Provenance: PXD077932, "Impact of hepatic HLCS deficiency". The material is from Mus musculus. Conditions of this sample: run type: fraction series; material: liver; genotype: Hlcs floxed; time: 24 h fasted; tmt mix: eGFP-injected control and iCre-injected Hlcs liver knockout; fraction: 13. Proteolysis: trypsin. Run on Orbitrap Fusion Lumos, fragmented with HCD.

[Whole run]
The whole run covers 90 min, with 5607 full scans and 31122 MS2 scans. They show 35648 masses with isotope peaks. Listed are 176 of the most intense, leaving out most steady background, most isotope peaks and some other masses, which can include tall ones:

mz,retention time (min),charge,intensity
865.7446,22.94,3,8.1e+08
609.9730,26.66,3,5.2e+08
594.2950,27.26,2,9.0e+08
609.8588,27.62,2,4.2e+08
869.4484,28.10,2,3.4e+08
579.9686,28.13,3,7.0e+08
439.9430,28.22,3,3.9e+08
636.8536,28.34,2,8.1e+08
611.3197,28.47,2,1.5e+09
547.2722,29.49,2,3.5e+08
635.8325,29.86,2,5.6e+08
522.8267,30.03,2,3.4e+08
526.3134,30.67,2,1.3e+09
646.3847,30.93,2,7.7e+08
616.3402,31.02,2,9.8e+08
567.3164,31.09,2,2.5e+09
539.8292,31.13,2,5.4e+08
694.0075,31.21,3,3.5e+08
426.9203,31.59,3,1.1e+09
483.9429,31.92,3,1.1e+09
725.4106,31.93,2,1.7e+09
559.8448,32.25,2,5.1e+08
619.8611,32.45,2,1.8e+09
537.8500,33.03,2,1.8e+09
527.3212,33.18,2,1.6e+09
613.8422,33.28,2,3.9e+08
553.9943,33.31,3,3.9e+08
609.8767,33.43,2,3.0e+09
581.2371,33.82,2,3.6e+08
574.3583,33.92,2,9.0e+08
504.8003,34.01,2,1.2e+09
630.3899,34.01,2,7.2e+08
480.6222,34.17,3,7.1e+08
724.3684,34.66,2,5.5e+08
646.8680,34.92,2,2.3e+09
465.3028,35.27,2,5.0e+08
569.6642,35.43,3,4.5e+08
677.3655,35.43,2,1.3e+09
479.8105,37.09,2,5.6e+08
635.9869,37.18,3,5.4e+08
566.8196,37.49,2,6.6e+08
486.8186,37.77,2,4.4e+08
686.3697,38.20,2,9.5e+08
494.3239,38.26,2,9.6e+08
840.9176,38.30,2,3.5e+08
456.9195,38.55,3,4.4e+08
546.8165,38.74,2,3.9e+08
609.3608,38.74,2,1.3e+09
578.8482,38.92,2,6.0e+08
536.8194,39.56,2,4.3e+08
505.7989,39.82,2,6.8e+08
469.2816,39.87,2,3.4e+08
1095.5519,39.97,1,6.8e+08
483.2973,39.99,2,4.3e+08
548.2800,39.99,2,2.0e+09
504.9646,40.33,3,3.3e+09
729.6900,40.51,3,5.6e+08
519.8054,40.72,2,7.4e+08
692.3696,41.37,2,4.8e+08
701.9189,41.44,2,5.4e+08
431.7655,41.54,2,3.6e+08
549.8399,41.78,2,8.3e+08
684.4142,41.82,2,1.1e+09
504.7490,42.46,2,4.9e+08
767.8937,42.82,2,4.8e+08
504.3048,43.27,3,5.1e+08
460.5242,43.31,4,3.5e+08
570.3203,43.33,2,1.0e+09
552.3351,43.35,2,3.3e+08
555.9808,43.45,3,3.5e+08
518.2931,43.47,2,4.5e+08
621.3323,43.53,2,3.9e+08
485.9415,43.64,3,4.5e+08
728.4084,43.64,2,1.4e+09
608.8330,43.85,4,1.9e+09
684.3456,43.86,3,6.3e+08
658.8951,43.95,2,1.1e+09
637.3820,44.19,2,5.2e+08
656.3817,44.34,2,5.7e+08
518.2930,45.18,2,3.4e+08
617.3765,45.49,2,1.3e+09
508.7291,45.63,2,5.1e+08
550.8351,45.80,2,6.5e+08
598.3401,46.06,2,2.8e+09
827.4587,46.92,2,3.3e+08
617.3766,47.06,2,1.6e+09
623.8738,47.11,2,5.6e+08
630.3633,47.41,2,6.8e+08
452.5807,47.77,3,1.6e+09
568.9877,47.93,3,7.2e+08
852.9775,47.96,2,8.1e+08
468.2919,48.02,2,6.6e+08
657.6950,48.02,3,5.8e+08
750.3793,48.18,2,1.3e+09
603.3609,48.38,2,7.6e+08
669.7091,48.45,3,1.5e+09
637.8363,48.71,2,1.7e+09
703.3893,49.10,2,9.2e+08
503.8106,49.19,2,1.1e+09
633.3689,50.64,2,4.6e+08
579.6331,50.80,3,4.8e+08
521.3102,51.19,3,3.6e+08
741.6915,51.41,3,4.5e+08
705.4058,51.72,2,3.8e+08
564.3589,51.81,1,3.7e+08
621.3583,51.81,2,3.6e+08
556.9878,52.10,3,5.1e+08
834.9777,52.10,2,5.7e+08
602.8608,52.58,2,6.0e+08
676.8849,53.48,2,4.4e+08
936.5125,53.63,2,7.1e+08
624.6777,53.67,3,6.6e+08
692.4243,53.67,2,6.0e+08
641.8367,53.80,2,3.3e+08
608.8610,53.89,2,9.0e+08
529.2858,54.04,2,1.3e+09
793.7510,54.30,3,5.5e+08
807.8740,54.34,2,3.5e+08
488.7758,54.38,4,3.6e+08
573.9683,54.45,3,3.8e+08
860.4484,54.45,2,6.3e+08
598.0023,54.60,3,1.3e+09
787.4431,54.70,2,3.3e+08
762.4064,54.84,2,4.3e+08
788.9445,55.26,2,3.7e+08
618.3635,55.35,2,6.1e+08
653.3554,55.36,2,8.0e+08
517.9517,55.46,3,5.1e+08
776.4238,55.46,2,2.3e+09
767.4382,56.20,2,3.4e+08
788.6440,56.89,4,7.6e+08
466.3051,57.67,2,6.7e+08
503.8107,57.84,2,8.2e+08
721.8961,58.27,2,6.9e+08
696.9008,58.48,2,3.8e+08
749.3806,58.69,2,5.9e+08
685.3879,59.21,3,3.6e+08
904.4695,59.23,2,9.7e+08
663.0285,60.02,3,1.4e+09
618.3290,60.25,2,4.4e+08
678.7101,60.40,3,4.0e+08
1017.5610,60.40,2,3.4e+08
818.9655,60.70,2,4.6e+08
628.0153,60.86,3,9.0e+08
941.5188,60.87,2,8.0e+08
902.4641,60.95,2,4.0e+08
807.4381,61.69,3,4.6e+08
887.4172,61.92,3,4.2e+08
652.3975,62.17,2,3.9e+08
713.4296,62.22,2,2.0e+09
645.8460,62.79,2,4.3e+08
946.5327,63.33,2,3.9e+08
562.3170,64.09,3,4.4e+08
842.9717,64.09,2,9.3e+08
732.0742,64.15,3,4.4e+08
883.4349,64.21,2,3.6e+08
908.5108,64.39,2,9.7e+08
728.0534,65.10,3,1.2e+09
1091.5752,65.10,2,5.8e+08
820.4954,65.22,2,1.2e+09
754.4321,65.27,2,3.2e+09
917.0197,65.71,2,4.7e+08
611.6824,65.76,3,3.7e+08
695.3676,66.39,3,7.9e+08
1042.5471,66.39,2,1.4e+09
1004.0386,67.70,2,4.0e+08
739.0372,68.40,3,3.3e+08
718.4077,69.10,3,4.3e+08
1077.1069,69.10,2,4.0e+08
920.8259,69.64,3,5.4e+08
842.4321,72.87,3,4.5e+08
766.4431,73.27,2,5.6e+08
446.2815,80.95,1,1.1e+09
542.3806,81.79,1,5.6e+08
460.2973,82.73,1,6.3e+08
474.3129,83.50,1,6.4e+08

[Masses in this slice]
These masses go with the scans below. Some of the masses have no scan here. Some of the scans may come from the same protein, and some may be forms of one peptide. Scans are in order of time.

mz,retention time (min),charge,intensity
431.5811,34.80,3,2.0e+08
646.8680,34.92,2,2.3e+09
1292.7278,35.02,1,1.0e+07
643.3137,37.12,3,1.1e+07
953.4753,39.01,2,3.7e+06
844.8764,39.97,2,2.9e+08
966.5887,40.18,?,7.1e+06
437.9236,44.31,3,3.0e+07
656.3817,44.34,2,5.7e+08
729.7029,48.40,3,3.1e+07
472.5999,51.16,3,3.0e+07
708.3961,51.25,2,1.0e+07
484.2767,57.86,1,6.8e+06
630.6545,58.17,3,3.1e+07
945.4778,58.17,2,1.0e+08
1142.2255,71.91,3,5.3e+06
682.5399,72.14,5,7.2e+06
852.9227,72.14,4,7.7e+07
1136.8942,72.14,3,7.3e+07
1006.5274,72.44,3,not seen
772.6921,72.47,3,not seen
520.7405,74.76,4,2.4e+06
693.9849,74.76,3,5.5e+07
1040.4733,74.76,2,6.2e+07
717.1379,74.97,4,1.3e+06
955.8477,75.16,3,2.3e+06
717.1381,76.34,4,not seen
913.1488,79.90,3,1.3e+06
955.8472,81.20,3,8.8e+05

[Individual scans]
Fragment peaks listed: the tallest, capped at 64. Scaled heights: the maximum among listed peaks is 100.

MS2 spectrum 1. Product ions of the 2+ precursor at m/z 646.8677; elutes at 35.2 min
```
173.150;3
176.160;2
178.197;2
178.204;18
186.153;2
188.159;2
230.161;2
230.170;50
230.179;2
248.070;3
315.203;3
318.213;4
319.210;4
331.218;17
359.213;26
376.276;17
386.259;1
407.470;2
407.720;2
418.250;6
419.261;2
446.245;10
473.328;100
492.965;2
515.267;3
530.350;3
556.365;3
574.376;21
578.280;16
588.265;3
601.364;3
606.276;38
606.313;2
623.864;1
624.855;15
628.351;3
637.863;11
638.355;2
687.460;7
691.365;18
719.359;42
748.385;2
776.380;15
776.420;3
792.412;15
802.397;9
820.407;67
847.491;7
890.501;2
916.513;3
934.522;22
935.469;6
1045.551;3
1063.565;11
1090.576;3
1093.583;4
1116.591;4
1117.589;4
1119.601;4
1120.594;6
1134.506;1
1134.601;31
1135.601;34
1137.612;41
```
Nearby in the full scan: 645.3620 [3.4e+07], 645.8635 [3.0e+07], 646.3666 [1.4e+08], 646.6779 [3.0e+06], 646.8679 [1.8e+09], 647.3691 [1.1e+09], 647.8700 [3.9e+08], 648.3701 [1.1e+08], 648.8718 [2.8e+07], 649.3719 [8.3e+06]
Peak assignments: y1+ = 376.276; y2+ = 473.328; y3+ = 574.376; y4+ = 687.460; y5+ = 847.491; y6+ = 934.522; b1+ = 359.213; b2+ = 446.245; b3+ = 606.276; b4+ = 719.359; b5+ = 820.407; y3-H2O+ = 556.365; y6-H2O+ = 916.513; b3-H2O+ = 588.265; b5-H2O+ = 802.397; a1+ = 331.218; a2+ = 418.250; a3+ = 578.280; a4+ = 691.365; a5+ = 792.412; precursor-H2O++ = 637.863; precursor-NH3++ = 638.355; internal-SC(+57.02) = 248.070; intact tag = 230.170
Possible peptides:
1. (+229.16)-ESC(+57.02)LTPK(+229.16) 0.99
From: Albumin (Alb, P07724)

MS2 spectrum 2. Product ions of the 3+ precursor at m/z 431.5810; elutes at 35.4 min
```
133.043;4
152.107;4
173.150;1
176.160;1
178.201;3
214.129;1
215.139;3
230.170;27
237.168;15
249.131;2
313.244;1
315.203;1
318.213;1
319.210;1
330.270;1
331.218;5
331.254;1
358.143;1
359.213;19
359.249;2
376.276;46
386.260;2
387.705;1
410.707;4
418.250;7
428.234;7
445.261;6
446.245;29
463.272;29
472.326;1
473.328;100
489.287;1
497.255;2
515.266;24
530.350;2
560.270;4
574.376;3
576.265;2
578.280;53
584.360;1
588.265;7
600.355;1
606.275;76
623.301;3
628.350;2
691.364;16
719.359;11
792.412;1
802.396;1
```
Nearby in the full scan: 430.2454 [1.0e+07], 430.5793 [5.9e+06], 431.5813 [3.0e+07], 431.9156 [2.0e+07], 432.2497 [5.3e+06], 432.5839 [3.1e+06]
The same neutral mass as scan 1, at another charge and at about the same time. Shared peaks include scan 1's b1+, b2+, b3+, b4+, y1+, y2+ and y3+.
Peak assignments: y1+ = 376.276; y2+ = 473.328; y2++ = 237.168; y3+ = 574.376; b1+ = 359.213; b2+ = 446.245; b3+ = 606.275; b4+ = 719.359; y1-NH3+ = 359.249; b2-H2O+ = 428.234; b3-H2O+ = 588.265; b5-H2O+ = 802.396; a1+ = 331.218; a2+ = 418.250; a3+ = 578.280; a4+ = 691.364; internal-LT = 215.139; imm. C(cam) = 133.043; intact tag = 230.170
Possible peptides:
1. (+229.16)-ESC(+57.02)LTPK(+229.16) 0.99
From: Albumin (Alb, P07724)

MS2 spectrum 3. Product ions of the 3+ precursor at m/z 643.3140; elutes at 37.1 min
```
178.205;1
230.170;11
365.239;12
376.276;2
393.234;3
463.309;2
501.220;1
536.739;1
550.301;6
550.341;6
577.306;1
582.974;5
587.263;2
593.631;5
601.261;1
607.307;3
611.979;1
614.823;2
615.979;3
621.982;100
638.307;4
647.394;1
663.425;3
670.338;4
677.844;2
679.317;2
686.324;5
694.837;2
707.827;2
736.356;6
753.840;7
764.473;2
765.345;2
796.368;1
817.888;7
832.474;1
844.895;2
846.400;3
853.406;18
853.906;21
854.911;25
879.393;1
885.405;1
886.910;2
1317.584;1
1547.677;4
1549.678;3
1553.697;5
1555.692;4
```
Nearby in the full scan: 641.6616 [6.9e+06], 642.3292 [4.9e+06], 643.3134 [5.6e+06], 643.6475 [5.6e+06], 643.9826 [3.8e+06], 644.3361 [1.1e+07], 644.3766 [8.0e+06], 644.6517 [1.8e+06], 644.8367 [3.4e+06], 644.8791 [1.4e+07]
Peak assignments: y1+ = 376.276; y2+ = 463.309; y3+ = 550.341; y4+ = 663.425; y5+ = 764.473; y9++ = 614.823; y10++ = 694.837; b1+ = 393.234; y10-NH3++ = 686.324; a1+ = 365.239; precursor-CH4SO+++ = 621.982; intact tag = 230.170
Possible peptides:
1. (+229.16)-YM(+15.99)C(+57.02)ENQATISSK(+229.16) and a sodium ion in place of a proton (+21.982 Da), position not fixed by the fragments 0.40
2. other 0.60
From: Albumin (Alb, P07724), if the peptide is right

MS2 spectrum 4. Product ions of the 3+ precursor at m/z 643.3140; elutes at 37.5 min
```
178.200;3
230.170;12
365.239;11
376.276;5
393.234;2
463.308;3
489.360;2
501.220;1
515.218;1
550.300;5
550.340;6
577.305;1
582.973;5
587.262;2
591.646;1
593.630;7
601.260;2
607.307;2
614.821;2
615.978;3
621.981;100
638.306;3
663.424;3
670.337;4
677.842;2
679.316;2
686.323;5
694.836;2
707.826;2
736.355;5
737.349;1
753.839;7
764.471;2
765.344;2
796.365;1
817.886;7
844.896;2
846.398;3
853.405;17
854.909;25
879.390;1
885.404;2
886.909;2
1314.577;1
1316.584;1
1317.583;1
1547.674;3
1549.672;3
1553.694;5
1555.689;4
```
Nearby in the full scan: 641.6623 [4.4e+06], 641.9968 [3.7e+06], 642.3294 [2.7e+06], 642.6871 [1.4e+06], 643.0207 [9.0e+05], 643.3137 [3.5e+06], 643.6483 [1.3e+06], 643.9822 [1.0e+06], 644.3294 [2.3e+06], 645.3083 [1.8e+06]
Peak assignments: y1+ = 376.276; y2+ = 463.308; y3+ = 550.340; y4+ = 663.424; y5+ = 764.471; y9++ = 614.821; y10++ = 694.836; b1+ = 393.234; y10-NH3++ = 686.323; a1+ = 365.239; precursor-CH4SO+++ = 621.981; intact tag = 230.170
Possible peptides:
1. (+229.16)-YM(+15.99)C(+57.02)ENQATISSK(+229.16) plus a sodium ion in place of a proton (+21.982 Da), site not determined 0.40
2. other 0.60
From: Albumin (Alb, P07724), if the peptide is right

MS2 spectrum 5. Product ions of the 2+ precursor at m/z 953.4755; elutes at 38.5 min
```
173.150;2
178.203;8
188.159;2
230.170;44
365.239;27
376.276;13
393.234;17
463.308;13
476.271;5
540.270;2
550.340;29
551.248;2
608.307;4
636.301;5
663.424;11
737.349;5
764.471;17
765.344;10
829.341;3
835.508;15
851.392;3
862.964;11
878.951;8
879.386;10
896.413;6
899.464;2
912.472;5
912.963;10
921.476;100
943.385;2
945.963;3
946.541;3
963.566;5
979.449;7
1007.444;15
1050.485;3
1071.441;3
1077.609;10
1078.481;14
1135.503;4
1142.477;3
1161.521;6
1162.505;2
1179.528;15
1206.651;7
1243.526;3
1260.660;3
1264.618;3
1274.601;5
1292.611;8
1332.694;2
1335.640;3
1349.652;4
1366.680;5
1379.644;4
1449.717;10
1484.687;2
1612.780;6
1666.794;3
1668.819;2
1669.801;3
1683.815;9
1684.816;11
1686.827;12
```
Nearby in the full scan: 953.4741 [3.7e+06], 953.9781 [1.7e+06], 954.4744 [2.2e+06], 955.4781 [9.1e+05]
Peak assignments: y1+ = 376.276; y2+ = 463.308; y3+ = 550.340; y4+ = 663.424; y5+ = 764.471; y6+ = 835.508; y7+ = 963.566; y8+ = 1077.609; y9+ = 1206.651; y10+ = 1366.680; b1+ = 393.234; b2+ = 540.270; b4+ = 829.341; b5+ = 943.385; b6+ = 1071.441; b7+ = 1142.477; b8+ = 1243.526; y7-NH3+ = 946.541; y10-NH3+ = 1349.652; y11-CH4SO+ = 1449.717; b2-CH4SO+ = 476.271; b3-CH4SO+ = 636.301; b4-CH4SO+ = 765.344; b5-CH4SO+ = 879.386; b6-CH4SO+ = 1007.444; b7-CH4SO+ = 1078.481; b8-CH4SO+ = 1179.528; b9-CH4SO+ = 1292.611; b10-CH4SO+ = 1379.644; a1+ = 365.239; precursor-CH4SO++ = 921.476; intact tag = 230.170
Possible peptides:
1. (+229.16)-YM(+15.99)C(+57.02)ENQATISSK(+229.16) 0.99
From: Albumin (Alb, P07724)

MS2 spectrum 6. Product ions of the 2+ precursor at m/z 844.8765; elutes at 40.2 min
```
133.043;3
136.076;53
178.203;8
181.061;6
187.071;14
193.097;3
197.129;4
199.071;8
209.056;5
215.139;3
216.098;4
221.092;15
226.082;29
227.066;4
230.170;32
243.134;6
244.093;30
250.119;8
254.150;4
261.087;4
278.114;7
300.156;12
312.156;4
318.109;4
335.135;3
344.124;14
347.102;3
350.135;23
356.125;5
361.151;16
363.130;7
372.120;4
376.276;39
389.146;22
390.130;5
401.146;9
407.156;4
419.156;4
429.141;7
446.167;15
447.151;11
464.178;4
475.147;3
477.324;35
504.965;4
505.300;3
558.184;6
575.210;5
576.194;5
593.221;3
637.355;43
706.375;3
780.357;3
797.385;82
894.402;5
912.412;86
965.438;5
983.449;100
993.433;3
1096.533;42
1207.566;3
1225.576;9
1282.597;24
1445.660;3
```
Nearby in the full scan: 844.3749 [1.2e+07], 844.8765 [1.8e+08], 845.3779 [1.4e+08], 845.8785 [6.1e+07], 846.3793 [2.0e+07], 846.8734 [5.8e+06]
Peak assignments: y1+ = 376.276; y2+ = 477.324; y3+ = 637.355; y4+ = 797.385; y5+ = 912.412; y6+ = 983.449; y7+ = 1096.533; y8+ = 1225.576; y9+ = 1282.597; y10+ = 1445.660; y11++ = 780.357; b2+ = 244.093; b3+ = 407.156; b4+ = 464.178; b5+ = 593.221; y5-H2O+ = 894.402; y6-H2O+ = 965.438; y8-H2O+ = 1207.566; b2-H2O+ = 226.082; b2-NH3+ = 227.066; b3-H2O+ = 389.146; b3-NH3+ = 390.130; b4-H2O+ = 446.167; b4-NH3+ = 447.151; b5-H2O+ = 575.210; b5-NH3+ = 576.194; a2+ = 216.098; internal-GE = 187.071; internal-YG-CO = 193.097; internal-EL-CO = 215.139; internal-YG = 221.092; internal-EL = 243.134; internal-NY-CO = 250.119; internal-NY = 278.114; internal-GEL = 300.156; internal-NYG = 335.135; internal-ADC(+57.02) = 347.102; internal-YGE = 350.135; imm. C(cam) = 133.043; imm. Y = 136.076; intact tag = 230.170
Possible peptides:
1. ENYGELADC(+57.02)C(+57.02)TK(+229.16) 0.99
From: Albumin (Alb, P07724)

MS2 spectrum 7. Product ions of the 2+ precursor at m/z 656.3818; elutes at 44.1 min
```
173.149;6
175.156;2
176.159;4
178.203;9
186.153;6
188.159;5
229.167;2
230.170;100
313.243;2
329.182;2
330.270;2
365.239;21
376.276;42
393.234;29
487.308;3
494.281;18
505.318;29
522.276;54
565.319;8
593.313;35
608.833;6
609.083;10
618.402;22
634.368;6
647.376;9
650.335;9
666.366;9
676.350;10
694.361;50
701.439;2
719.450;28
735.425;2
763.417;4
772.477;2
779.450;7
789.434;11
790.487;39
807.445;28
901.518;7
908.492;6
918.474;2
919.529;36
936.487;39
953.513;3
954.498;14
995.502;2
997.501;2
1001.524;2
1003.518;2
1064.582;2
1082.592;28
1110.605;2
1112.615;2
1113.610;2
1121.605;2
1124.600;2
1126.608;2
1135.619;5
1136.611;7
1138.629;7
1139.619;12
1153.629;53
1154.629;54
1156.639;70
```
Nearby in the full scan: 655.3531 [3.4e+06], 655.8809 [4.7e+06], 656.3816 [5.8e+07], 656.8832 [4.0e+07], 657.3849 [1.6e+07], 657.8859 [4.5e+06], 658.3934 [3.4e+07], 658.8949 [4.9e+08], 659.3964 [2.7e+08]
Peak assignments: y1+ = 376.276; y2+ = 505.318; y3+ = 618.402; y4+ = 719.450; y5+ = 790.487; y6+ = 919.529; b1+ = 393.234; b2+ = 522.276; b3+ = 593.313; b4+ = 694.361; b5+ = 807.445; b6+ = 936.487; y2-H2O+ = 487.308; y4-H2O+ = 701.439; y5-H2O+ = 772.477; y6-H2O+ = 901.518; b4-H2O+ = 676.350; b5-H2O+ = 789.434; b6-H2O+ = 918.474; a1+ = 365.239; a2+ = 494.281; a3+ = 565.319; a4+ = 666.366; a5+ = 779.450; a6+ = 908.492; precursor-H2O++ = 647.376; intact tag = 230.170
Possible peptides:
1. (+229.16)-YEATLEK(+229.16) 0.99
From: Albumin (Alb, P07724)

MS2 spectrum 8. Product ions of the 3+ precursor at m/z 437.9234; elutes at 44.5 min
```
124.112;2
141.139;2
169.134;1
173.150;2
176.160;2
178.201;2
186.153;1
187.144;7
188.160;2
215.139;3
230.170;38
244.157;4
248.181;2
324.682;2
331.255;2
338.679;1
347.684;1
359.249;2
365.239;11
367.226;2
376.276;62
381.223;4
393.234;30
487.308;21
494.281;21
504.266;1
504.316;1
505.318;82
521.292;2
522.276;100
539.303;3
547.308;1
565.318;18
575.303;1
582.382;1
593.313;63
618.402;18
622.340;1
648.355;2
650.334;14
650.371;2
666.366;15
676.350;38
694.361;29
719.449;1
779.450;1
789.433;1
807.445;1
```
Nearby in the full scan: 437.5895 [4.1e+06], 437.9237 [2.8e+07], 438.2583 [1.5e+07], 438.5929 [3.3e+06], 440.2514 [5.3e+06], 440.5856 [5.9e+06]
Same neutral mass as scan 7, in a different charge state and at about the same time. The peaks in common include scan 7's b2+, b3+, b4+, b5+, y1+, y2+, y3+ and y4+.
Peak assignments: y1+ = 376.276; y2+ = 505.318; y3+ = 618.402; y4+ = 719.449; b1+ = 393.234; b2+ = 522.276; b3+ = 593.313; b4+ = 694.361; b5+ = 807.445; y1-NH3+ = 359.249; y2-H2O+ = 487.308; y2-H2O++ = 244.157; b2-H2O+ = 504.266; b3-H2O+ = 575.303; b4-H2O+ = 676.350; b5-H2O+ = 789.433; a1+ = 365.239; a2+ = 494.281; a3+ = 565.318; a4+ = 666.366; a5+ = 779.450; internal-TL-CO = 187.144; internal-TL = 215.139; intact tag = 230.170
Possible peptides:
1. (+229.16)-YEATLEK(+229.16) 0.99
From: Albumin (Alb, P07724)

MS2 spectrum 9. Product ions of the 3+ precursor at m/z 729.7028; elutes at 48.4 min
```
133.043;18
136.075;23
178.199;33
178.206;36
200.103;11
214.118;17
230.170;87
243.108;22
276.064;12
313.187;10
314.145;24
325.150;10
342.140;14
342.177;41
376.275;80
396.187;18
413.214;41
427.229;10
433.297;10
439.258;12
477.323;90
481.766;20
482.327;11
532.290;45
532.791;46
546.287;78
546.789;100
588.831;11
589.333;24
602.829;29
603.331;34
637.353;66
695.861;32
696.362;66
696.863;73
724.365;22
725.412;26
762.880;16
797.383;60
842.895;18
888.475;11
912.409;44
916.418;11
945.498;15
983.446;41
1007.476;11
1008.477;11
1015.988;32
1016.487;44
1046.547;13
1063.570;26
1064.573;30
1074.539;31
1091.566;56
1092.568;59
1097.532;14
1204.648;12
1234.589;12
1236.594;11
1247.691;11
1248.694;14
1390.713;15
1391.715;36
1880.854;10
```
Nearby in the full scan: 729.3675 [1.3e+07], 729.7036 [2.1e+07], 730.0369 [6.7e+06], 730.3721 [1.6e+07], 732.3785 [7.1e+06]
Against scan 6, this peptide measures about 498.35 Da heavier. The peaks in common include that scan's y1+, y2+, y3+, y4+, y5+ and y6+. Moved by the same mass: that scan's b5+ to 1091.566 (b7+ here).
Peak assignments: y1+ = 376.275; y2+ = 477.323; y3+ = 637.353; y4+ = 797.383; y5+ = 912.409; y6+ = 983.446; b6++ = 481.766; b7+ = 1091.566; b7++ = 546.287; b8+ = 1204.648; b8++ = 602.829; b10+ = 1390.713; b10++ = 695.861; b2-NH3+ = 482.327; b4-NH3+ = 725.412; b5-NH3+ = 888.475; b6-NH3+ = 945.498; b7-NH3+ = 1074.539; a7+ = 1063.570; imm. C(cam) = 133.043; imm. Y = 136.075; intact tag = 230.170; b7++ iso1 = 546.789; b8++ iso1 = 603.331; a7+ iso1 = 1064.573; b7+ iso1 = 1092.568
Possible peptides:
1. (+229.16)-LRENYGELADC(+57.02)C(+57.02)TK(+229.16) 0.99
From: Albumin (Alb, P07724)

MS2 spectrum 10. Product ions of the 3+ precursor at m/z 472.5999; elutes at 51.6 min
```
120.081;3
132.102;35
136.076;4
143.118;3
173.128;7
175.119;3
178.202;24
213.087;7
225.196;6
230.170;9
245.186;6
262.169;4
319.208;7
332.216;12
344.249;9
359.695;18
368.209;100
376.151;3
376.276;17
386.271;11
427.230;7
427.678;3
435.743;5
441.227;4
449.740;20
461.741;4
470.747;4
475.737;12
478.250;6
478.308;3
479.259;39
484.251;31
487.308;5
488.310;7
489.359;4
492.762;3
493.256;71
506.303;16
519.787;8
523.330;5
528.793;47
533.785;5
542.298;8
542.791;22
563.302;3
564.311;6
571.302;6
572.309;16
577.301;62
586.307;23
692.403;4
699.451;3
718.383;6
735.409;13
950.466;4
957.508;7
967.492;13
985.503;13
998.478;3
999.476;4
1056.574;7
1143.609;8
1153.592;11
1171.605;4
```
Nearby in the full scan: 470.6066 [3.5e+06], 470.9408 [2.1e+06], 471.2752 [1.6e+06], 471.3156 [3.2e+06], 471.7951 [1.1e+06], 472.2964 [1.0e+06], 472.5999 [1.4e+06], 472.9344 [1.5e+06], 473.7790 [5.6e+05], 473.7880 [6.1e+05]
Peak assignments: y1+ = 132.102; y2+ = 245.186; y3+ = 332.216; b1+ = 386.271; b2+ = 523.330; b2++ = 262.169; b4+ = 735.409; b4++ = 368.209; b5++ = 449.740; b6+ = 985.503; b6++ = 493.256; b7++ = 542.791; b8+ = 1171.605; b8++ = 586.307; b2-NH3+ = 506.303; b4-NH3+ = 718.383; b4-NH3++ = 359.695; b5-NH3++ = 441.227; b6-H2O+ = 967.492; b6-H2O++ = 484.251; b7-H2O++ = 533.785; b8-H2O+ = 1153.592; b8-H2O++ = 577.301; a6+ = 957.508; a8+ = 1143.609; internal-PD = 213.087; internal-PDY = 376.151; imm. Y = 136.076; intact tag = 230.170
Possible peptides:
1. (+229.16)-RHPDYSVSLL 0.99
From: Albumin (Alb, P07724)

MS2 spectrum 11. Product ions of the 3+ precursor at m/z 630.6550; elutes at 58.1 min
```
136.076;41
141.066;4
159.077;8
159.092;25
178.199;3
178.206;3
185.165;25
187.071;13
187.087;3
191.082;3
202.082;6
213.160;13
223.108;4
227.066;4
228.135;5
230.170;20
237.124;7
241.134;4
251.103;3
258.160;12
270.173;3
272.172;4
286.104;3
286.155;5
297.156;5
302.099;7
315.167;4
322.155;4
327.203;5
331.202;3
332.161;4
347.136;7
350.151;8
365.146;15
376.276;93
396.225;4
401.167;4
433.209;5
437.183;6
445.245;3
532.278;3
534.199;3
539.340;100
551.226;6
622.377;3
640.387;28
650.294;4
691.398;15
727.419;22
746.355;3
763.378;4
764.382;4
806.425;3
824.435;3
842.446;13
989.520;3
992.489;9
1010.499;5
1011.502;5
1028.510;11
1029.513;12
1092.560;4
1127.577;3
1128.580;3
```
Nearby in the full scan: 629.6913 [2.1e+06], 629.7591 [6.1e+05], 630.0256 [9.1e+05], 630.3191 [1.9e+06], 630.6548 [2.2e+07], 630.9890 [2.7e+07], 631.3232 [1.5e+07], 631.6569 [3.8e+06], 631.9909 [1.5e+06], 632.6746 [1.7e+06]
Peak assignments: y1+ = 376.276; y2+ = 539.340; y2++ = 270.173; y3+ = 640.387; y4+ = 727.419; y5+ = 842.446; y7+ = 1028.510; y8+ = 1127.577; b2+ = 213.160; b3+ = 327.203; b6+ = 763.378; y3-H2O+ = 622.377; y5-H2O+ = 824.435; y7-H2O+ = 1010.499; b4-H2O+ = 396.225; b6-NH3+ = 746.355; a2+ = 185.165; internal-GE-CO = 159.077; internal-GE = 187.071; internal-NS = 202.082; internal-SY-CO = 223.108; internal-LN = 228.135; internal-SY = 251.103; internal-WV-CO = 258.160; internal-WV = 286.155; internal-LNS-H2O = 297.156; internal-GED = 302.099; internal-LNS = 315.167; internal-YW-CO = 322.155; internal-NSY-H2O = 347.136; internal-YW = 350.151; internal-NSY = 365.146; internal-VGED = 401.167; internal-SYW = 437.183; internal-NSYW = 551.226; imm. Y = 136.076; imm. W = 159.092; intact tag = 230.170; y7-H2O+ iso1 = 1011.502; y7+ iso1 = 1029.513; y8+ iso1 = 1128.580
Possible peptides:
1. VLNSYWVGEDSTYK(+229.16) 0.99
From: Large ribosomal subunit protein eL15 (Rpl15, Q9CZM2)

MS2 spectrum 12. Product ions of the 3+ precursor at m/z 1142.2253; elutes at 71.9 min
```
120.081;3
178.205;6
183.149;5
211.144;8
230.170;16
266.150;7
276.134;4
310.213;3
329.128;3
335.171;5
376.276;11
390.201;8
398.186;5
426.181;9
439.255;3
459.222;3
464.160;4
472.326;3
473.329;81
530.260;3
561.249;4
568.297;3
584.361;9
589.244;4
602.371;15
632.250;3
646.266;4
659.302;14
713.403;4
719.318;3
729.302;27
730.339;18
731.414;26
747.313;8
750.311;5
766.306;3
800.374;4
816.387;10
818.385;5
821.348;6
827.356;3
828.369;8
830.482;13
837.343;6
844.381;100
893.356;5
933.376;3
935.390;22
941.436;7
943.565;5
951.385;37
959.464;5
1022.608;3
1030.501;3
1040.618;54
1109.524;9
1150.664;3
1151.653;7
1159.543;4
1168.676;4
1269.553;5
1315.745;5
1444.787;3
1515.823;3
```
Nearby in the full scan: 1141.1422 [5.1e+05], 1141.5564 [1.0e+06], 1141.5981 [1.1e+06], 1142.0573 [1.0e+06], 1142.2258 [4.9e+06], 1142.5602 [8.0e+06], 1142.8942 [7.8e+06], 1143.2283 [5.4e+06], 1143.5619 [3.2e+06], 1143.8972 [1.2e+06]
Peak assignments: y1+ = 376.276; y2+ = 473.329; y3+ = 602.371; y4+ = 731.414; y5+ = 830.482; y6+ = 943.565; y7+ = 1040.618; y8+ = 1168.676; y9+ = 1315.745; y10+ = 1444.787; y11+ = 1515.823; b1+ = 390.201; b4+ = 750.311; b5+ = 821.348; b6+ = 935.390; y3-H2O+ = 584.361; y4-H2O+ = 713.403; y7-H2O+ = 1022.608; y8-H2O+ = 1150.664; y8-NH3+ = 1151.653; internal-PL-CO = 183.149; internal-PL = 211.144; internal-FQ = 276.134; internal-PLV = 310.213; internal-PAC(+57.02) = 329.128; internal-PLVE = 439.255; internal-PLVEE = 568.297; imm. F = 120.081; intact tag = 230.170
Possible peptides:
1. (+229.16)-C(+57.02)C(+57.02)AEANP(+15.99)PAC(+57.02)YGTVLAEFQPLVEEPK(+229.16) 0.25
2. (+229.16)-C(+57.02)C(+57.02)AEANPP(+15.99)AC(+57.02)YGTVLAEFQPLVEEPK(+229.16) 0.25
3. other 0.50
Localization is not certain.
From: Albumin (Alb, P07724), if the peptide is right

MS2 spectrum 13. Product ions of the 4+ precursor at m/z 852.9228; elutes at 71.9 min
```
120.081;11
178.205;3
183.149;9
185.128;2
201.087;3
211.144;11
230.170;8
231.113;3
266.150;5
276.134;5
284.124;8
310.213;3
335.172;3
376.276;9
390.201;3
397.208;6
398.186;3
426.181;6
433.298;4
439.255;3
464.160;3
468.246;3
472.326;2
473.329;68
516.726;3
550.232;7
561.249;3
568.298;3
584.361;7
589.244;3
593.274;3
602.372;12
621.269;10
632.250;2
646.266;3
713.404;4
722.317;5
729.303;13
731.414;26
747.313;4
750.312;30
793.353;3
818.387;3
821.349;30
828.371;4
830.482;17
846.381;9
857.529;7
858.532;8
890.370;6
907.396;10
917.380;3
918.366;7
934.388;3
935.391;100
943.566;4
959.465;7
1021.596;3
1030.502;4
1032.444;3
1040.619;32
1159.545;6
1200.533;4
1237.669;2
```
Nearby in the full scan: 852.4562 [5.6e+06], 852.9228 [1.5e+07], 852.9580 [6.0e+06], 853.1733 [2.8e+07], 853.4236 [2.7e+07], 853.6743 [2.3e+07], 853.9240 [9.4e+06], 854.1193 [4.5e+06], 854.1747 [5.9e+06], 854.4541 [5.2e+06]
Peak assignments: y1+ = 376.276; y2+ = 473.329; y3+ = 602.372; y4+ = 731.414; y5+ = 830.482; y6+ = 943.566; y7+ = 1040.619; b1+ = 390.201; b2+ = 550.232; b3+ = 621.269; b4+ = 750.312; b5+ = 821.349; b6+ = 935.391; b7+ = 1032.444; b9+ = 1200.533; y3-H2O+ = 584.361; y4-H2O+ = 713.404; b6-H2O+ = 917.380; b6-NH3+ = 918.366; a3+ = 593.274; a4+ = 722.317; a5+ = 793.353; a6+ = 907.396; internal-PL-CO = 183.149; internal-LA = 185.128; internal-AE = 201.087; internal-PL = 211.144; internal-PPA = 266.150; internal-FQ = 276.134; internal-PLV = 310.213; internal-PPAC(+57.02) = 426.181; internal-PLVE = 439.255; internal-PLVEE = 568.298; internal-PPAC(+57.02)Y = 589.244; internal-PPAC(+57.02)YG = 646.266; imm. F = 120.081; intact tag = 230.170
Possible peptides:
1. (+229.16)-C(+57.02)C(+57.02)AEANPPAC(+57.02)YGTVLAEFQPLVEEPK(+229.16) 0.99
From: Albumin (Alb, P07724)

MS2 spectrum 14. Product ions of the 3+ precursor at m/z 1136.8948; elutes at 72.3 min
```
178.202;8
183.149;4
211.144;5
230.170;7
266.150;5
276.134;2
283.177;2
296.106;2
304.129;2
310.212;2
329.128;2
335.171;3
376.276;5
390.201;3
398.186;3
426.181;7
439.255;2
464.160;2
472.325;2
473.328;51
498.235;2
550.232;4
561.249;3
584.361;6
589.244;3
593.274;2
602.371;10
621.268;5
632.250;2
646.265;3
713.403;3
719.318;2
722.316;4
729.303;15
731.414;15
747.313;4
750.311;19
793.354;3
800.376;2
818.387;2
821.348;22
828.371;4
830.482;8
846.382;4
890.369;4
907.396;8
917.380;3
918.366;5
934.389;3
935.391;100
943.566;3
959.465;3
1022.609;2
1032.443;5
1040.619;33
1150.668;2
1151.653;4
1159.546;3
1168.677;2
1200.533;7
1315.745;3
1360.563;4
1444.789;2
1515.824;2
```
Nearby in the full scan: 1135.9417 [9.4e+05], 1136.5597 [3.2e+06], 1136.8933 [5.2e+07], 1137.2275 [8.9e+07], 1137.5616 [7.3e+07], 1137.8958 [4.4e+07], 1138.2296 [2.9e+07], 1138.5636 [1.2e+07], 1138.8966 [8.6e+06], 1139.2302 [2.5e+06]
Same neutral mass as scan 13, at another charge and at about the same time. The peaks in common include scan 13's b9+, y1+, y2+, y3+, y4+, y5+, y6+ and y7+.
Peak assignments: y1+ = 376.276; y2+ = 473.328; y3+ = 602.371; y4+ = 731.414; y5+ = 830.482; y6+ = 943.566; y7+ = 1040.619; y8+ = 1168.677; y9+ = 1315.745; y10+ = 1444.789; y11+ = 1515.824; b1+ = 390.201; b2+ = 550.232; b3+ = 621.268; b4+ = 750.311; b5+ = 821.348; b6+ = 935.391; b7+ = 1032.443; b9+ = 1200.533; b10+ = 1360.563; y3-H2O+ = 584.361; y4-H2O+ = 713.403; y7-H2O+ = 1022.609; y8-H2O+ = 1150.668; y8-NH3+ = 1151.653; b6-H2O+ = 917.380; b6-NH3+ = 918.366; a3+ = 593.274; a4+ = 722.316; a5+ = 793.354; a6+ = 907.396; internal-PL-CO = 183.149; internal-PL = 211.144; internal-PPA = 266.150; internal-FQ = 276.134; internal-PLV = 310.212; internal-PAC(+57.02) = 329.128; internal-PPAC(+57.02) = 426.181; internal-PLVE = 439.255; internal-PPAC(+57.02)Y = 589.244; internal-PPAC(+57.02)YG = 646.265; intact tag = 230.170
Possible peptides:
1. (+229.16)-C(+57.02)C(+57.02)AEANPPAC(+57.02)YGTVLAEFQPLVEEPK(+229.16) 0.99
From: Albumin (Alb, P07724)

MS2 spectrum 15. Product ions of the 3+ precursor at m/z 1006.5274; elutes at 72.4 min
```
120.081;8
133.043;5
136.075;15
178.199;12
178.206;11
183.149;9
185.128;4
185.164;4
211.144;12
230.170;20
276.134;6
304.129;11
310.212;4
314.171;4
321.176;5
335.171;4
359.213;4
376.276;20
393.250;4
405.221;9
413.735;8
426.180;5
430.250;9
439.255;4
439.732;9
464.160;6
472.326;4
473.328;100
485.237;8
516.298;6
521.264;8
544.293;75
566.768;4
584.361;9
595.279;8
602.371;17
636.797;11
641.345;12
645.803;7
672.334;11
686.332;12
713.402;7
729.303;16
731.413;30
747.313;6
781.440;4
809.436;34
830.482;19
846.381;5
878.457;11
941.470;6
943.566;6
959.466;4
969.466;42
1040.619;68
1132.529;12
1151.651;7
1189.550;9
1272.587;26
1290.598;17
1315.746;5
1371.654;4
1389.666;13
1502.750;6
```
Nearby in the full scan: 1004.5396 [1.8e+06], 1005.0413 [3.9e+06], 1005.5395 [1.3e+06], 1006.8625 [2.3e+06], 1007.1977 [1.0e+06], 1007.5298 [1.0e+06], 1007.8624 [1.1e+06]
Compared with scan 13, this peptide measures about 391.10 Da lighter. Shared peaks include scan 13's y1+, y2+, y3+, y4+, y5+, y6+ and y7+. Moved by the same mass: that scan's b4+ to 359.213 (b1+ here), b5+ to 430.250 (b2+ here), b6+ to 544.293 (b3+ here), b7+ to 641.345 (b4+ here), b9+ to 809.436 (b6+ here).
Peak assignments: y1+ = 376.276; y2+ = 473.328; y3+ = 602.371; y4+ = 731.413; y5+ = 830.482; y6+ = 943.566; y7+ = 1040.619; y9+ = 1315.746; b1+ = 359.213; b2+ = 430.250; b3+ = 544.293; b4+ = 641.345; b6+ = 809.436; b7+ = 969.466; b8+ = 1132.529; b9+ = 1189.550; b10+ = 1290.598; b11+ = 1389.666; b12+ = 1502.750; y3-H2O+ = 584.361; y4-H2O+ = 713.402; y8-NH3+ = 1151.651; b10-H2O+ = 1272.587; b11-H2O+ = 1371.654; a3+ = 516.298; a6+ = 781.440; a7+ = 941.470; internal-PL-CO = 183.149; internal-LA = 185.128; internal-PL = 211.144; internal-FQ = 276.134; internal-PLV = 310.212; internal-LAE = 314.171; internal-PPAC(+57.02) = 426.180; internal-PLVE = 439.255; imm. F = 120.081; imm. C(cam) = 133.043; imm. Y = 136.075; intact tag = 230.170
Possible peptides:
1. (+229.16)-EANPPAC(+57.02)YGTVLAEFQPLVEEPK(+229.16) 0.99
From: Albumin (Alb, P07724)

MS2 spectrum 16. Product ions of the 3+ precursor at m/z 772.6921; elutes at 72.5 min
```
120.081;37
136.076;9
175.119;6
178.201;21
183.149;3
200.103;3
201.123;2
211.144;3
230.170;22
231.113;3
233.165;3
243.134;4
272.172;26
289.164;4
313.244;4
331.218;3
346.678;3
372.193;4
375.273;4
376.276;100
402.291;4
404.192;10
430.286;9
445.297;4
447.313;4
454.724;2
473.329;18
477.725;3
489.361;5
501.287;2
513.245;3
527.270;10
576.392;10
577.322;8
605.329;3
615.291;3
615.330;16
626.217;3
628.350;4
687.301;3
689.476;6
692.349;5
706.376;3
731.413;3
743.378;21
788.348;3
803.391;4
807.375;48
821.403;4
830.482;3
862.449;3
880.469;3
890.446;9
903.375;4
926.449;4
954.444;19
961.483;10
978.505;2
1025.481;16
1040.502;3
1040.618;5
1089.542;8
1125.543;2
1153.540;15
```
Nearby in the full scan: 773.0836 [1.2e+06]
Peak assignments: y1+ = 376.276; y2+ = 527.270; y3+ = 687.301; y4+ = 788.348; y5+ = 903.375; b1+ = 331.218; b2+ = 430.286; b3+ = 577.322; b4+ = 692.349; b5+ = 807.375; b6+ = 954.444; b7+ = 1025.481; b8+ = 1153.540; b4-CH4SO+ = 628.350; b5-CH4SO+ = 743.378; b6-CH4SO+ = 890.446; b7-CH4SO+ = 961.483; b8-CH4SO+ = 1089.542; a2+ = 402.291; a6+ = 926.449; a8+ = 1125.543; internal-AQ = 200.103; imm. F = 120.081; intact tag = 230.170
Possible peptides:
1. (+229.16)-TVM(+15.99)DDFAQFLDTC(+57.02)C(+47.98)K(+229.16) 0.90
From: Albumin (Alb, P07724)

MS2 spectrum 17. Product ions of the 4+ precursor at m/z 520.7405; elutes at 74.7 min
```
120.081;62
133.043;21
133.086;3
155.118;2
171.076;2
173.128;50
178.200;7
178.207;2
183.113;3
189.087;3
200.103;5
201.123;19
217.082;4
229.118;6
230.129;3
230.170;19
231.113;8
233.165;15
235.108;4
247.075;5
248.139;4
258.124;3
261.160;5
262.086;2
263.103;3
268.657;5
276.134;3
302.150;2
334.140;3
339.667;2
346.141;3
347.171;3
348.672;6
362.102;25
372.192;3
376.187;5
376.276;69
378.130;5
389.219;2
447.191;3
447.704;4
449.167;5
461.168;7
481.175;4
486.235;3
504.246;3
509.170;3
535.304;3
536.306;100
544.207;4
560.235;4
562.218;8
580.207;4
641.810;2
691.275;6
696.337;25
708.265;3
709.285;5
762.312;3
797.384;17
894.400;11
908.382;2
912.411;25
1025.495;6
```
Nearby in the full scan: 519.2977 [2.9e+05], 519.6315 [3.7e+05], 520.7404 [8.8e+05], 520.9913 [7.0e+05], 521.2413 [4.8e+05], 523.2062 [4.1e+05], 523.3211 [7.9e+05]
Peak assignments: y1+ = 376.276; y2+ = 536.306; y2++ = 268.657; y3+ = 696.337; y3++ = 348.672; y4+ = 797.384; y5+ = 912.411; y6+ = 1025.495; b2+ = 201.123; b4+ = 447.191; b5+ = 562.218; b6+ = 709.285; b8+ = 908.382; y5-H2O+ = 894.400; y5-H2O++ = 447.704; y6-H2O++ = 504.246; y8-H2O++ = 641.810; b2-H2O+ = 183.113; b5-H2O+ = 544.207; b6-H2O+ = 691.275; b7-H2O+ = 762.312; a2+ = 173.128; internal-DT-CO = 189.087; internal-AQ = 200.103; internal-DT = 217.082; internal-LD = 229.118; internal-FL-CO = 233.165; internal-DF-CO = 235.108; internal-MD = 247.075; internal-QF-CO = 248.139; internal-FL = 261.160; internal-TC(+57.02) = 262.086; internal-DF = 263.103; internal-QF = 276.134; internal-DFA = 334.140; internal-VMD = 346.141; internal-FAQ = 347.171; internal-MDD = 362.102; internal-FLD = 376.187; internal-DDF = 378.130; internal-QFL = 389.219; internal-DDFA = 449.167; internal-VMDD = 461.168; internal-MDDF = 509.170; imm. F = 120.081; imm. C(cam) = 133.043; intact tag = 230.170
Possible peptides:
1. TVMDDFAQFLDTC(+57.02)C(+57.02)K(+229.16) 0.99
From: Albumin (Alb, P07724)

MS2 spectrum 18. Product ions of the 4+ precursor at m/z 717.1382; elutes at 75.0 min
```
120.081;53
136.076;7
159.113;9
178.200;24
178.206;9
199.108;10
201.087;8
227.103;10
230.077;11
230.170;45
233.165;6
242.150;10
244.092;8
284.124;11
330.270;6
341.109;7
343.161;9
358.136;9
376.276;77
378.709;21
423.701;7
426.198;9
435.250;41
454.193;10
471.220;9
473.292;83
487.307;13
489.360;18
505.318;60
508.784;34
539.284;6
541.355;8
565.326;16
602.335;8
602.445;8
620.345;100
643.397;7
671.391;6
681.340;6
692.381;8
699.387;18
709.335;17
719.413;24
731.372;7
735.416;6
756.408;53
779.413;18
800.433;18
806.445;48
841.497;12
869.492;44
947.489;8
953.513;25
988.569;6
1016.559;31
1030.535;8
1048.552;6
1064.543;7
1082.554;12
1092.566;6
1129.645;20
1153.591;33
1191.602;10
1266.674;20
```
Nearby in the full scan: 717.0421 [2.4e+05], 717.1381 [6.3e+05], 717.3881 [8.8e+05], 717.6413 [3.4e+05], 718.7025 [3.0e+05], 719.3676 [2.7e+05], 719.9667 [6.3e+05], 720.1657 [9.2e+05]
Peak assignments: y1+ = 376.276; y2+ = 505.318; y3+ = 620.345; y4+ = 719.413; y5+ = 806.445; y6+ = 953.513; y7+ = 1082.554; y8+ = 1153.591; y9+ = 1266.674; b2+ = 473.292; b4+ = 699.387; b5+ = 756.408; b5++ = 378.709; b6+ = 869.492; b6++ = 435.250; b7+ = 1016.559; b7++ = 508.784; b8+ = 1129.645; b8++ = 565.326; b12++ = 800.433; y2-H2O+ = 487.307; y3-H2O+ = 602.335; y7-H2O+ = 1064.543; a1+ = 330.270; a4+ = 671.391; a6+ = 841.497; a7+ = 988.569; internal-PE-CO = 199.108; internal-AE = 201.087; internal-PE = 227.103; internal-DN = 230.077; internal-LQ = 242.150; internal-QD = 244.092; internal-PEG = 284.124; internal-DNI = 343.161; internal-QDN = 358.136; internal-LQDN = 471.220; imm. F = 120.081; intact tag = 230.170
Possible peptides:
1. K(+229.16)DPEGLFLQDNIIAEFSVDEK(+229.16) 0.95
From: Retinol-binding protein 4 (Rbp4, Q00724)

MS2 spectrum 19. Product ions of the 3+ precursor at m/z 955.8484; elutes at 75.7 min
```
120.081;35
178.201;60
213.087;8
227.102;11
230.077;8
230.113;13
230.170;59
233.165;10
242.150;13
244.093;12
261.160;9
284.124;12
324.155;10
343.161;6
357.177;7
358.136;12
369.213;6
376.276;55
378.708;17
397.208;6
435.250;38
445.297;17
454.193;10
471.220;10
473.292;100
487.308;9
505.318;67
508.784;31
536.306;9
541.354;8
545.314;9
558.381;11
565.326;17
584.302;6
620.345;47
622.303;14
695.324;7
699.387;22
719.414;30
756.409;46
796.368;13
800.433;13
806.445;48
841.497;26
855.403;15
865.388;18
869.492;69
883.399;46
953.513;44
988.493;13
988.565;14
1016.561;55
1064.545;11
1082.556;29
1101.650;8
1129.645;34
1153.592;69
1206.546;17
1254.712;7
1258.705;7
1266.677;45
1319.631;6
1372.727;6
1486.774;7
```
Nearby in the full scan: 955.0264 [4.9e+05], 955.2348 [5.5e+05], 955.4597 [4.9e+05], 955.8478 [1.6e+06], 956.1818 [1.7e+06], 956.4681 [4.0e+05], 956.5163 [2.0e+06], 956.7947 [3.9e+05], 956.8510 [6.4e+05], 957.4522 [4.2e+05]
Same neutral mass as scan 18, at another charge. Recurring here: scan 18's y2+, y3+, y4+, y5+, y6+, y7+, y8+ and y9+.
Peak assignments: y1+ = 376.276; y2+ = 505.318; y3+ = 620.345; y4+ = 719.414; y5+ = 806.445; y6+ = 953.513; y7+ = 1082.556; y8+ = 1153.592; y9+ = 1266.677; b2+ = 473.292; b4+ = 699.387; b5+ = 756.409; b5++ = 378.708; b6+ = 869.492; b6++ = 435.250; b7+ = 1016.561; b7++ = 508.784; b8+ = 1129.645; b8++ = 565.326; b10+ = 1372.727; b11+ = 1486.774; b12++ = 800.433; y2-H2O+ = 487.308; y7-H2O+ = 1064.545; a2+ = 445.297; a6+ = 841.497; a7+ = 988.565; a8+ = 1101.650; internal-DP = 213.087; internal-PE = 227.102; internal-DN = 230.077; internal-LF-CO = 233.165; internal-LQ = 242.150; internal-QD = 244.093; internal-LF = 261.160; internal-PEG = 284.124; internal-DNI = 343.161; internal-LQD = 357.177; internal-QDN = 358.136; internal-PEGL = 397.208; internal-LQDN = 471.220; imm. F = 120.081; intact tag = 230.170
Possible peptides:
1. K(+229.16)DPEGLFLQDNIIAEFSVDEK(+229.16) 0.98
From: Retinol-binding protein 4 (Rbp4, Q00724)

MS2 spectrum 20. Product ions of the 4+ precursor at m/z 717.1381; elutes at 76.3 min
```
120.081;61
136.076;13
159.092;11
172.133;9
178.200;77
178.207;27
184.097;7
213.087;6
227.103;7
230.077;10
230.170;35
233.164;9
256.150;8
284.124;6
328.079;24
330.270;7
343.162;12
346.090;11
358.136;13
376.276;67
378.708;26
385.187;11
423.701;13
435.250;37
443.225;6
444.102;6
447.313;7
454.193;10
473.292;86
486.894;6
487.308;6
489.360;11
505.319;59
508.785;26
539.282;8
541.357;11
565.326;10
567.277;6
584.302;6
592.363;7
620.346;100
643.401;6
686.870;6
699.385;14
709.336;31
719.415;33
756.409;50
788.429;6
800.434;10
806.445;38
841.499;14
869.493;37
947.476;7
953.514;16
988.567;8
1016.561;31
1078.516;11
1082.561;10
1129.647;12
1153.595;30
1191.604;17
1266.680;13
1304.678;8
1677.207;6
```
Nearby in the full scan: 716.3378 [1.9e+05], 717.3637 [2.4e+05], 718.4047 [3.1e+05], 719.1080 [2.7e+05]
The same neutral mass as scan 19, at another charge. The peaks in common include scan 19's y2+, y3+, y4+, y5+, y6+, y7+, y8+ and y9+.
Peak assignments: y1+ = 376.276; y2+ = 505.319; y3+ = 620.346; y4+ = 719.415; y5+ = 806.445; y6+ = 953.514; y7+ = 1082.561; y8+ = 1153.595; y9+ = 1266.680; b2+ = 473.292; b4+ = 699.385; b5+ = 756.409; b5++ = 378.708; b6+ = 869.493; b6++ = 435.250; b7+ = 1016.561; b7++ = 508.785; b8+ = 1129.647; b8++ = 565.326; b10++ = 686.870; b12++ = 800.434; y2-H2O+ = 487.308; y5-H2O+ = 788.429; a1+ = 330.270; a6+ = 841.499; a7+ = 988.567; internal-DP = 213.087; internal-PE = 227.103; internal-DN = 230.077; internal-PEG = 284.124; internal-DNI = 343.162; internal-QDN = 358.136; imm. F = 120.081; intact tag = 230.170
Possible peptides:
1. K(+229.16)DPEGLFLQDNIIAEFSVDEK(+229.16) 0.95
From: Retinol-binding protein 4 (Rbp4, Q00724)

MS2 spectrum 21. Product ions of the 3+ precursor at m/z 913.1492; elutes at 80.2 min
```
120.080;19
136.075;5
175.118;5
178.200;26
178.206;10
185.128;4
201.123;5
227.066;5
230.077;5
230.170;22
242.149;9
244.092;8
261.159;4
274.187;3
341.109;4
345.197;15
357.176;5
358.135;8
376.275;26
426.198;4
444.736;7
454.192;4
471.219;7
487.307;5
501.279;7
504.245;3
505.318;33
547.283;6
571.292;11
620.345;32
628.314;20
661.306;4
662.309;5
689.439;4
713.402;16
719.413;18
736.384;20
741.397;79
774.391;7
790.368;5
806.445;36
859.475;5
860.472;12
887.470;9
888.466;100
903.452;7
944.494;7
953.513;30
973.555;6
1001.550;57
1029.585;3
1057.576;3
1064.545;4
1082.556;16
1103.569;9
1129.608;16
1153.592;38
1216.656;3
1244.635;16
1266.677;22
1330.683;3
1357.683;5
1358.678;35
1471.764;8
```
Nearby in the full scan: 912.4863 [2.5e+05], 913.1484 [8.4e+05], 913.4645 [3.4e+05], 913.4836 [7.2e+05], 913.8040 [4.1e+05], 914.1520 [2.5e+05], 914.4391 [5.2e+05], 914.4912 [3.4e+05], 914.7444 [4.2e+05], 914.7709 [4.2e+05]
Compared with scan 20, this peptide measures about 128.10 Da lighter. Shared peaks include that scan's y2+, y3+, y4+, y5+, y6+, y7+, y8+ and y9+. Moved by the same mass: scan 20's b2+ to 345.197 (b1+ here), b4+ to 571.292 (b3+ here), b5+ to 628.314 (b4+ here), b6+ to 741.397 (b5+ here), b7+ to 888.466 (b6+ here).
Peak assignments: y1+ = 376.275; y2+ = 505.318; y3+ = 620.345; y4+ = 719.413; y5+ = 806.445; y6+ = 953.513; y7+ = 1082.556; y8+ = 1153.592; y9+ = 1266.677; b1+ = 345.197; b3+ = 571.292; b4+ = 628.314; b5+ = 741.397; b6+ = 888.466; b7+ = 1001.550; b8+ = 1129.608; b9+ = 1244.635; b10+ = 1358.678; b11+ = 1471.764; y2-H2O+ = 487.307; y7-H2O+ = 1064.545; a5+ = 713.402; a6+ = 860.472; a7+ = 973.555; a10+ = 1330.683; internal-IA = 185.128; internal-DN = 230.077; internal-LQ = 242.149; internal-QD = 244.092; internal-LF = 261.159; internal-LQD = 357.176; internal-QDN = 358.135; internal-LQDN = 471.219; internal-FLQD = 504.245; imm. F = 120.080; intact tag = 230.170
Possible peptides:
1. (+229.16)-DPEGLFLQDNIIAEFSVDEK(+229.16) 0.99
From: Retinol-binding protein 4 (Rbp4, Q00724)

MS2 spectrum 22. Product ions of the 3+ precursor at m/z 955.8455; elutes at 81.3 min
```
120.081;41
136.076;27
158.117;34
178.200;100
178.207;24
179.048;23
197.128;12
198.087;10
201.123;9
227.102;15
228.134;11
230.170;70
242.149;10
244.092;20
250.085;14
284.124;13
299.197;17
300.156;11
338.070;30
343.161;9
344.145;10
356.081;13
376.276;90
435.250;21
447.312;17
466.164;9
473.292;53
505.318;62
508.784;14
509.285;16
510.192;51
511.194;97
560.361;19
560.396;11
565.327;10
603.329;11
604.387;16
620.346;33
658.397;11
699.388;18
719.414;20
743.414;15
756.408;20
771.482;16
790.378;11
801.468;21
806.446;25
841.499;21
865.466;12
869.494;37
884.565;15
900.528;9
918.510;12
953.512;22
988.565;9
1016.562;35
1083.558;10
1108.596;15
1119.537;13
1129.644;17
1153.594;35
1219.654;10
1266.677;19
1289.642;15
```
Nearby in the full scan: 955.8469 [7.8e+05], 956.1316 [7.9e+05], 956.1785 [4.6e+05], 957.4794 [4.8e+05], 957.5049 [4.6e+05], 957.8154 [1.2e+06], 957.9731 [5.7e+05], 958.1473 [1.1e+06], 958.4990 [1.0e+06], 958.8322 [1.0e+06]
Same neutral mass as scan 20, in a different charge state, but 5 min later. The peaks in common include that scan's y1+, y2+, y3+, y4+, y5+, y6+, y8+ and y9+.
Peak assignments: y1+ = 376.276; y2+ = 505.318; y3+ = 620.346; y4+ = 719.414; y5+ = 806.446; y6+ = 953.512; y8+ = 1153.594; y9+ = 1266.677; b2+ = 473.292; b4+ = 699.388; b5+ = 756.408; b6+ = 869.494; b6++ = 435.250; b7+ = 1016.562; b7++ = 508.784; b8+ = 1129.644; b8++ = 565.327; a6+ = 841.499; a7+ = 988.565; internal-PEG = 284.124; internal-EGL = 300.156; internal-DNI = 343.161; internal-VDE = 344.145; imm. F = 120.081; intact tag = 230.170; b7++ iso1 = 509.285
Possible peptides:
1. K(+229.16)DPEGLFLQDNIIAEFSVDEK(+229.16) 0.95
From: Retinol-binding protein 4 (Rbp4, Q00724)

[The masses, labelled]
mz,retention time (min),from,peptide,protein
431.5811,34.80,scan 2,(+229.16)-ESC(+57.02)LTPK(+229.16),Alb
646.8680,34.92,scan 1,(+229.16)-ESC(+57.02)LTPK(+229.16),Alb
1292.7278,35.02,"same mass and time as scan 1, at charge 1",(+229.16)-ESC(+57.02)LTPK(+229.16),Alb
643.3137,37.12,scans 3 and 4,"(+229.16)-YM(+15.99)C(+57.02)ENQATISSK(+229.16), carrying a sodium ion in place of a proton (+21.982 Da) at an undetermined site (only a guess)","Alb, if the peptide is right"
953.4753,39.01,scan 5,(+229.16)-YM(+15.99)C(+57.02)ENQATISSK(+229.16),Alb
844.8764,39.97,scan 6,ENYGELADC(+57.02)C(+57.02)TK(+229.16),Alb
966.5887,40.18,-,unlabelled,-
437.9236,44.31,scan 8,(+229.16)-YEATLEK(+229.16),Alb
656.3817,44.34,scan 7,(+229.16)-YEATLEK(+229.16),Alb
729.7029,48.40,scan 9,(+229.16)-LRENYGELADC(+57.02)C(+57.02)TK(+229.16),Alb
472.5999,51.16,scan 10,(+229.16)-RHPDYSVSLL,Alb
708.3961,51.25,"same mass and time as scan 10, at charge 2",(+229.16)-RHPDYSVSLL,Alb
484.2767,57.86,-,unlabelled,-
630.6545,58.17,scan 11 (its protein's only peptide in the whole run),VLNSYWVGEDSTYK(+229.16),Rpl15 (rests on one peptide)
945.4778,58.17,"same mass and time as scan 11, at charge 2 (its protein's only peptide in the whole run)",VLNSYWVGEDSTYK(+229.16),Rpl15 (rests on one peptide)
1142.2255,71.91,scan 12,(+229.16)-C(+57.02)C(+57.02)AEANP(+15.99)PAC(+57.02)YGTVLAEFQPLVEEPK(+229.16) (only a guess),"Alb, if the peptide is right"
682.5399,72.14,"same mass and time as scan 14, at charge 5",(+229.16)-C(+57.02)C(+57.02)AEANPPAC(+57.02)YGTVLAEFQPLVEEPK(+229.16),Alb
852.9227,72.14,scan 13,(+229.16)-C(+57.02)C(+57.02)AEANPPAC(+57.02)YGTVLAEFQPLVEEPK(+229.16),Alb
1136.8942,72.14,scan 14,(+229.16)-C(+57.02)C(+57.02)AEANPPAC(+57.02)YGTVLAEFQPLVEEPK(+229.16),Alb
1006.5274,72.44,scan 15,(+229.16)-EANPPAC(+57.02)YGTVLAEFQPLVEEPK(+229.16),Alb
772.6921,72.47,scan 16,(+229.16)-TVM(+15.99)DDFAQFLDTC(+57.02)C(+47.98)K(+229.16),Alb
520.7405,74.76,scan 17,TVMDDFAQFLDTC(+57.02)C(+57.02)K(+229.16),Alb
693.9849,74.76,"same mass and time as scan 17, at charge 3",TVMDDFAQFLDTC(+57.02)C(+57.02)K(+229.16),Alb
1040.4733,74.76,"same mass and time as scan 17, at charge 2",TVMDDFAQFLDTC(+57.02)C(+57.02)K(+229.16),Alb
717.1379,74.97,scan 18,K(+229.16)DPEGLFLQDNIIAEFSVDEK(+229.16),Rbp4
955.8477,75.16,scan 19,K(+229.16)DPEGLFLQDNIIAEFSVDEK(+229.16),Rbp4
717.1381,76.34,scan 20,K(+229.16)DPEGLFLQDNIIAEFSVDEK(+229.16),Rbp4
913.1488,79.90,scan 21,(+229.16)-DPEGLFLQDNIIAEFSVDEK(+229.16),Rbp4
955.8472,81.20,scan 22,K(+229.16)DPEGLFLQDNIIAEFSVDEK(+229.16),Rbp4

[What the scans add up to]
- Scans 1, 2, 5, 6, 7, 8, 9, 10, 13, 14, 15, 16 and 17: 9 peptides of Albumin (Alb, P07724). These scans cover residues 104-117, 199-205, 287-298, 361-370, 377-409 and 570-584 of its 608 residues. Scans 3, 4 and 12 may belong here too.
- Scans 18, 19, 20, 21 and 22: 2 peptides of Retinol-binding protein 4 (Rbp4, Q00724). These scans cover residues 48-68 of its 201 residues.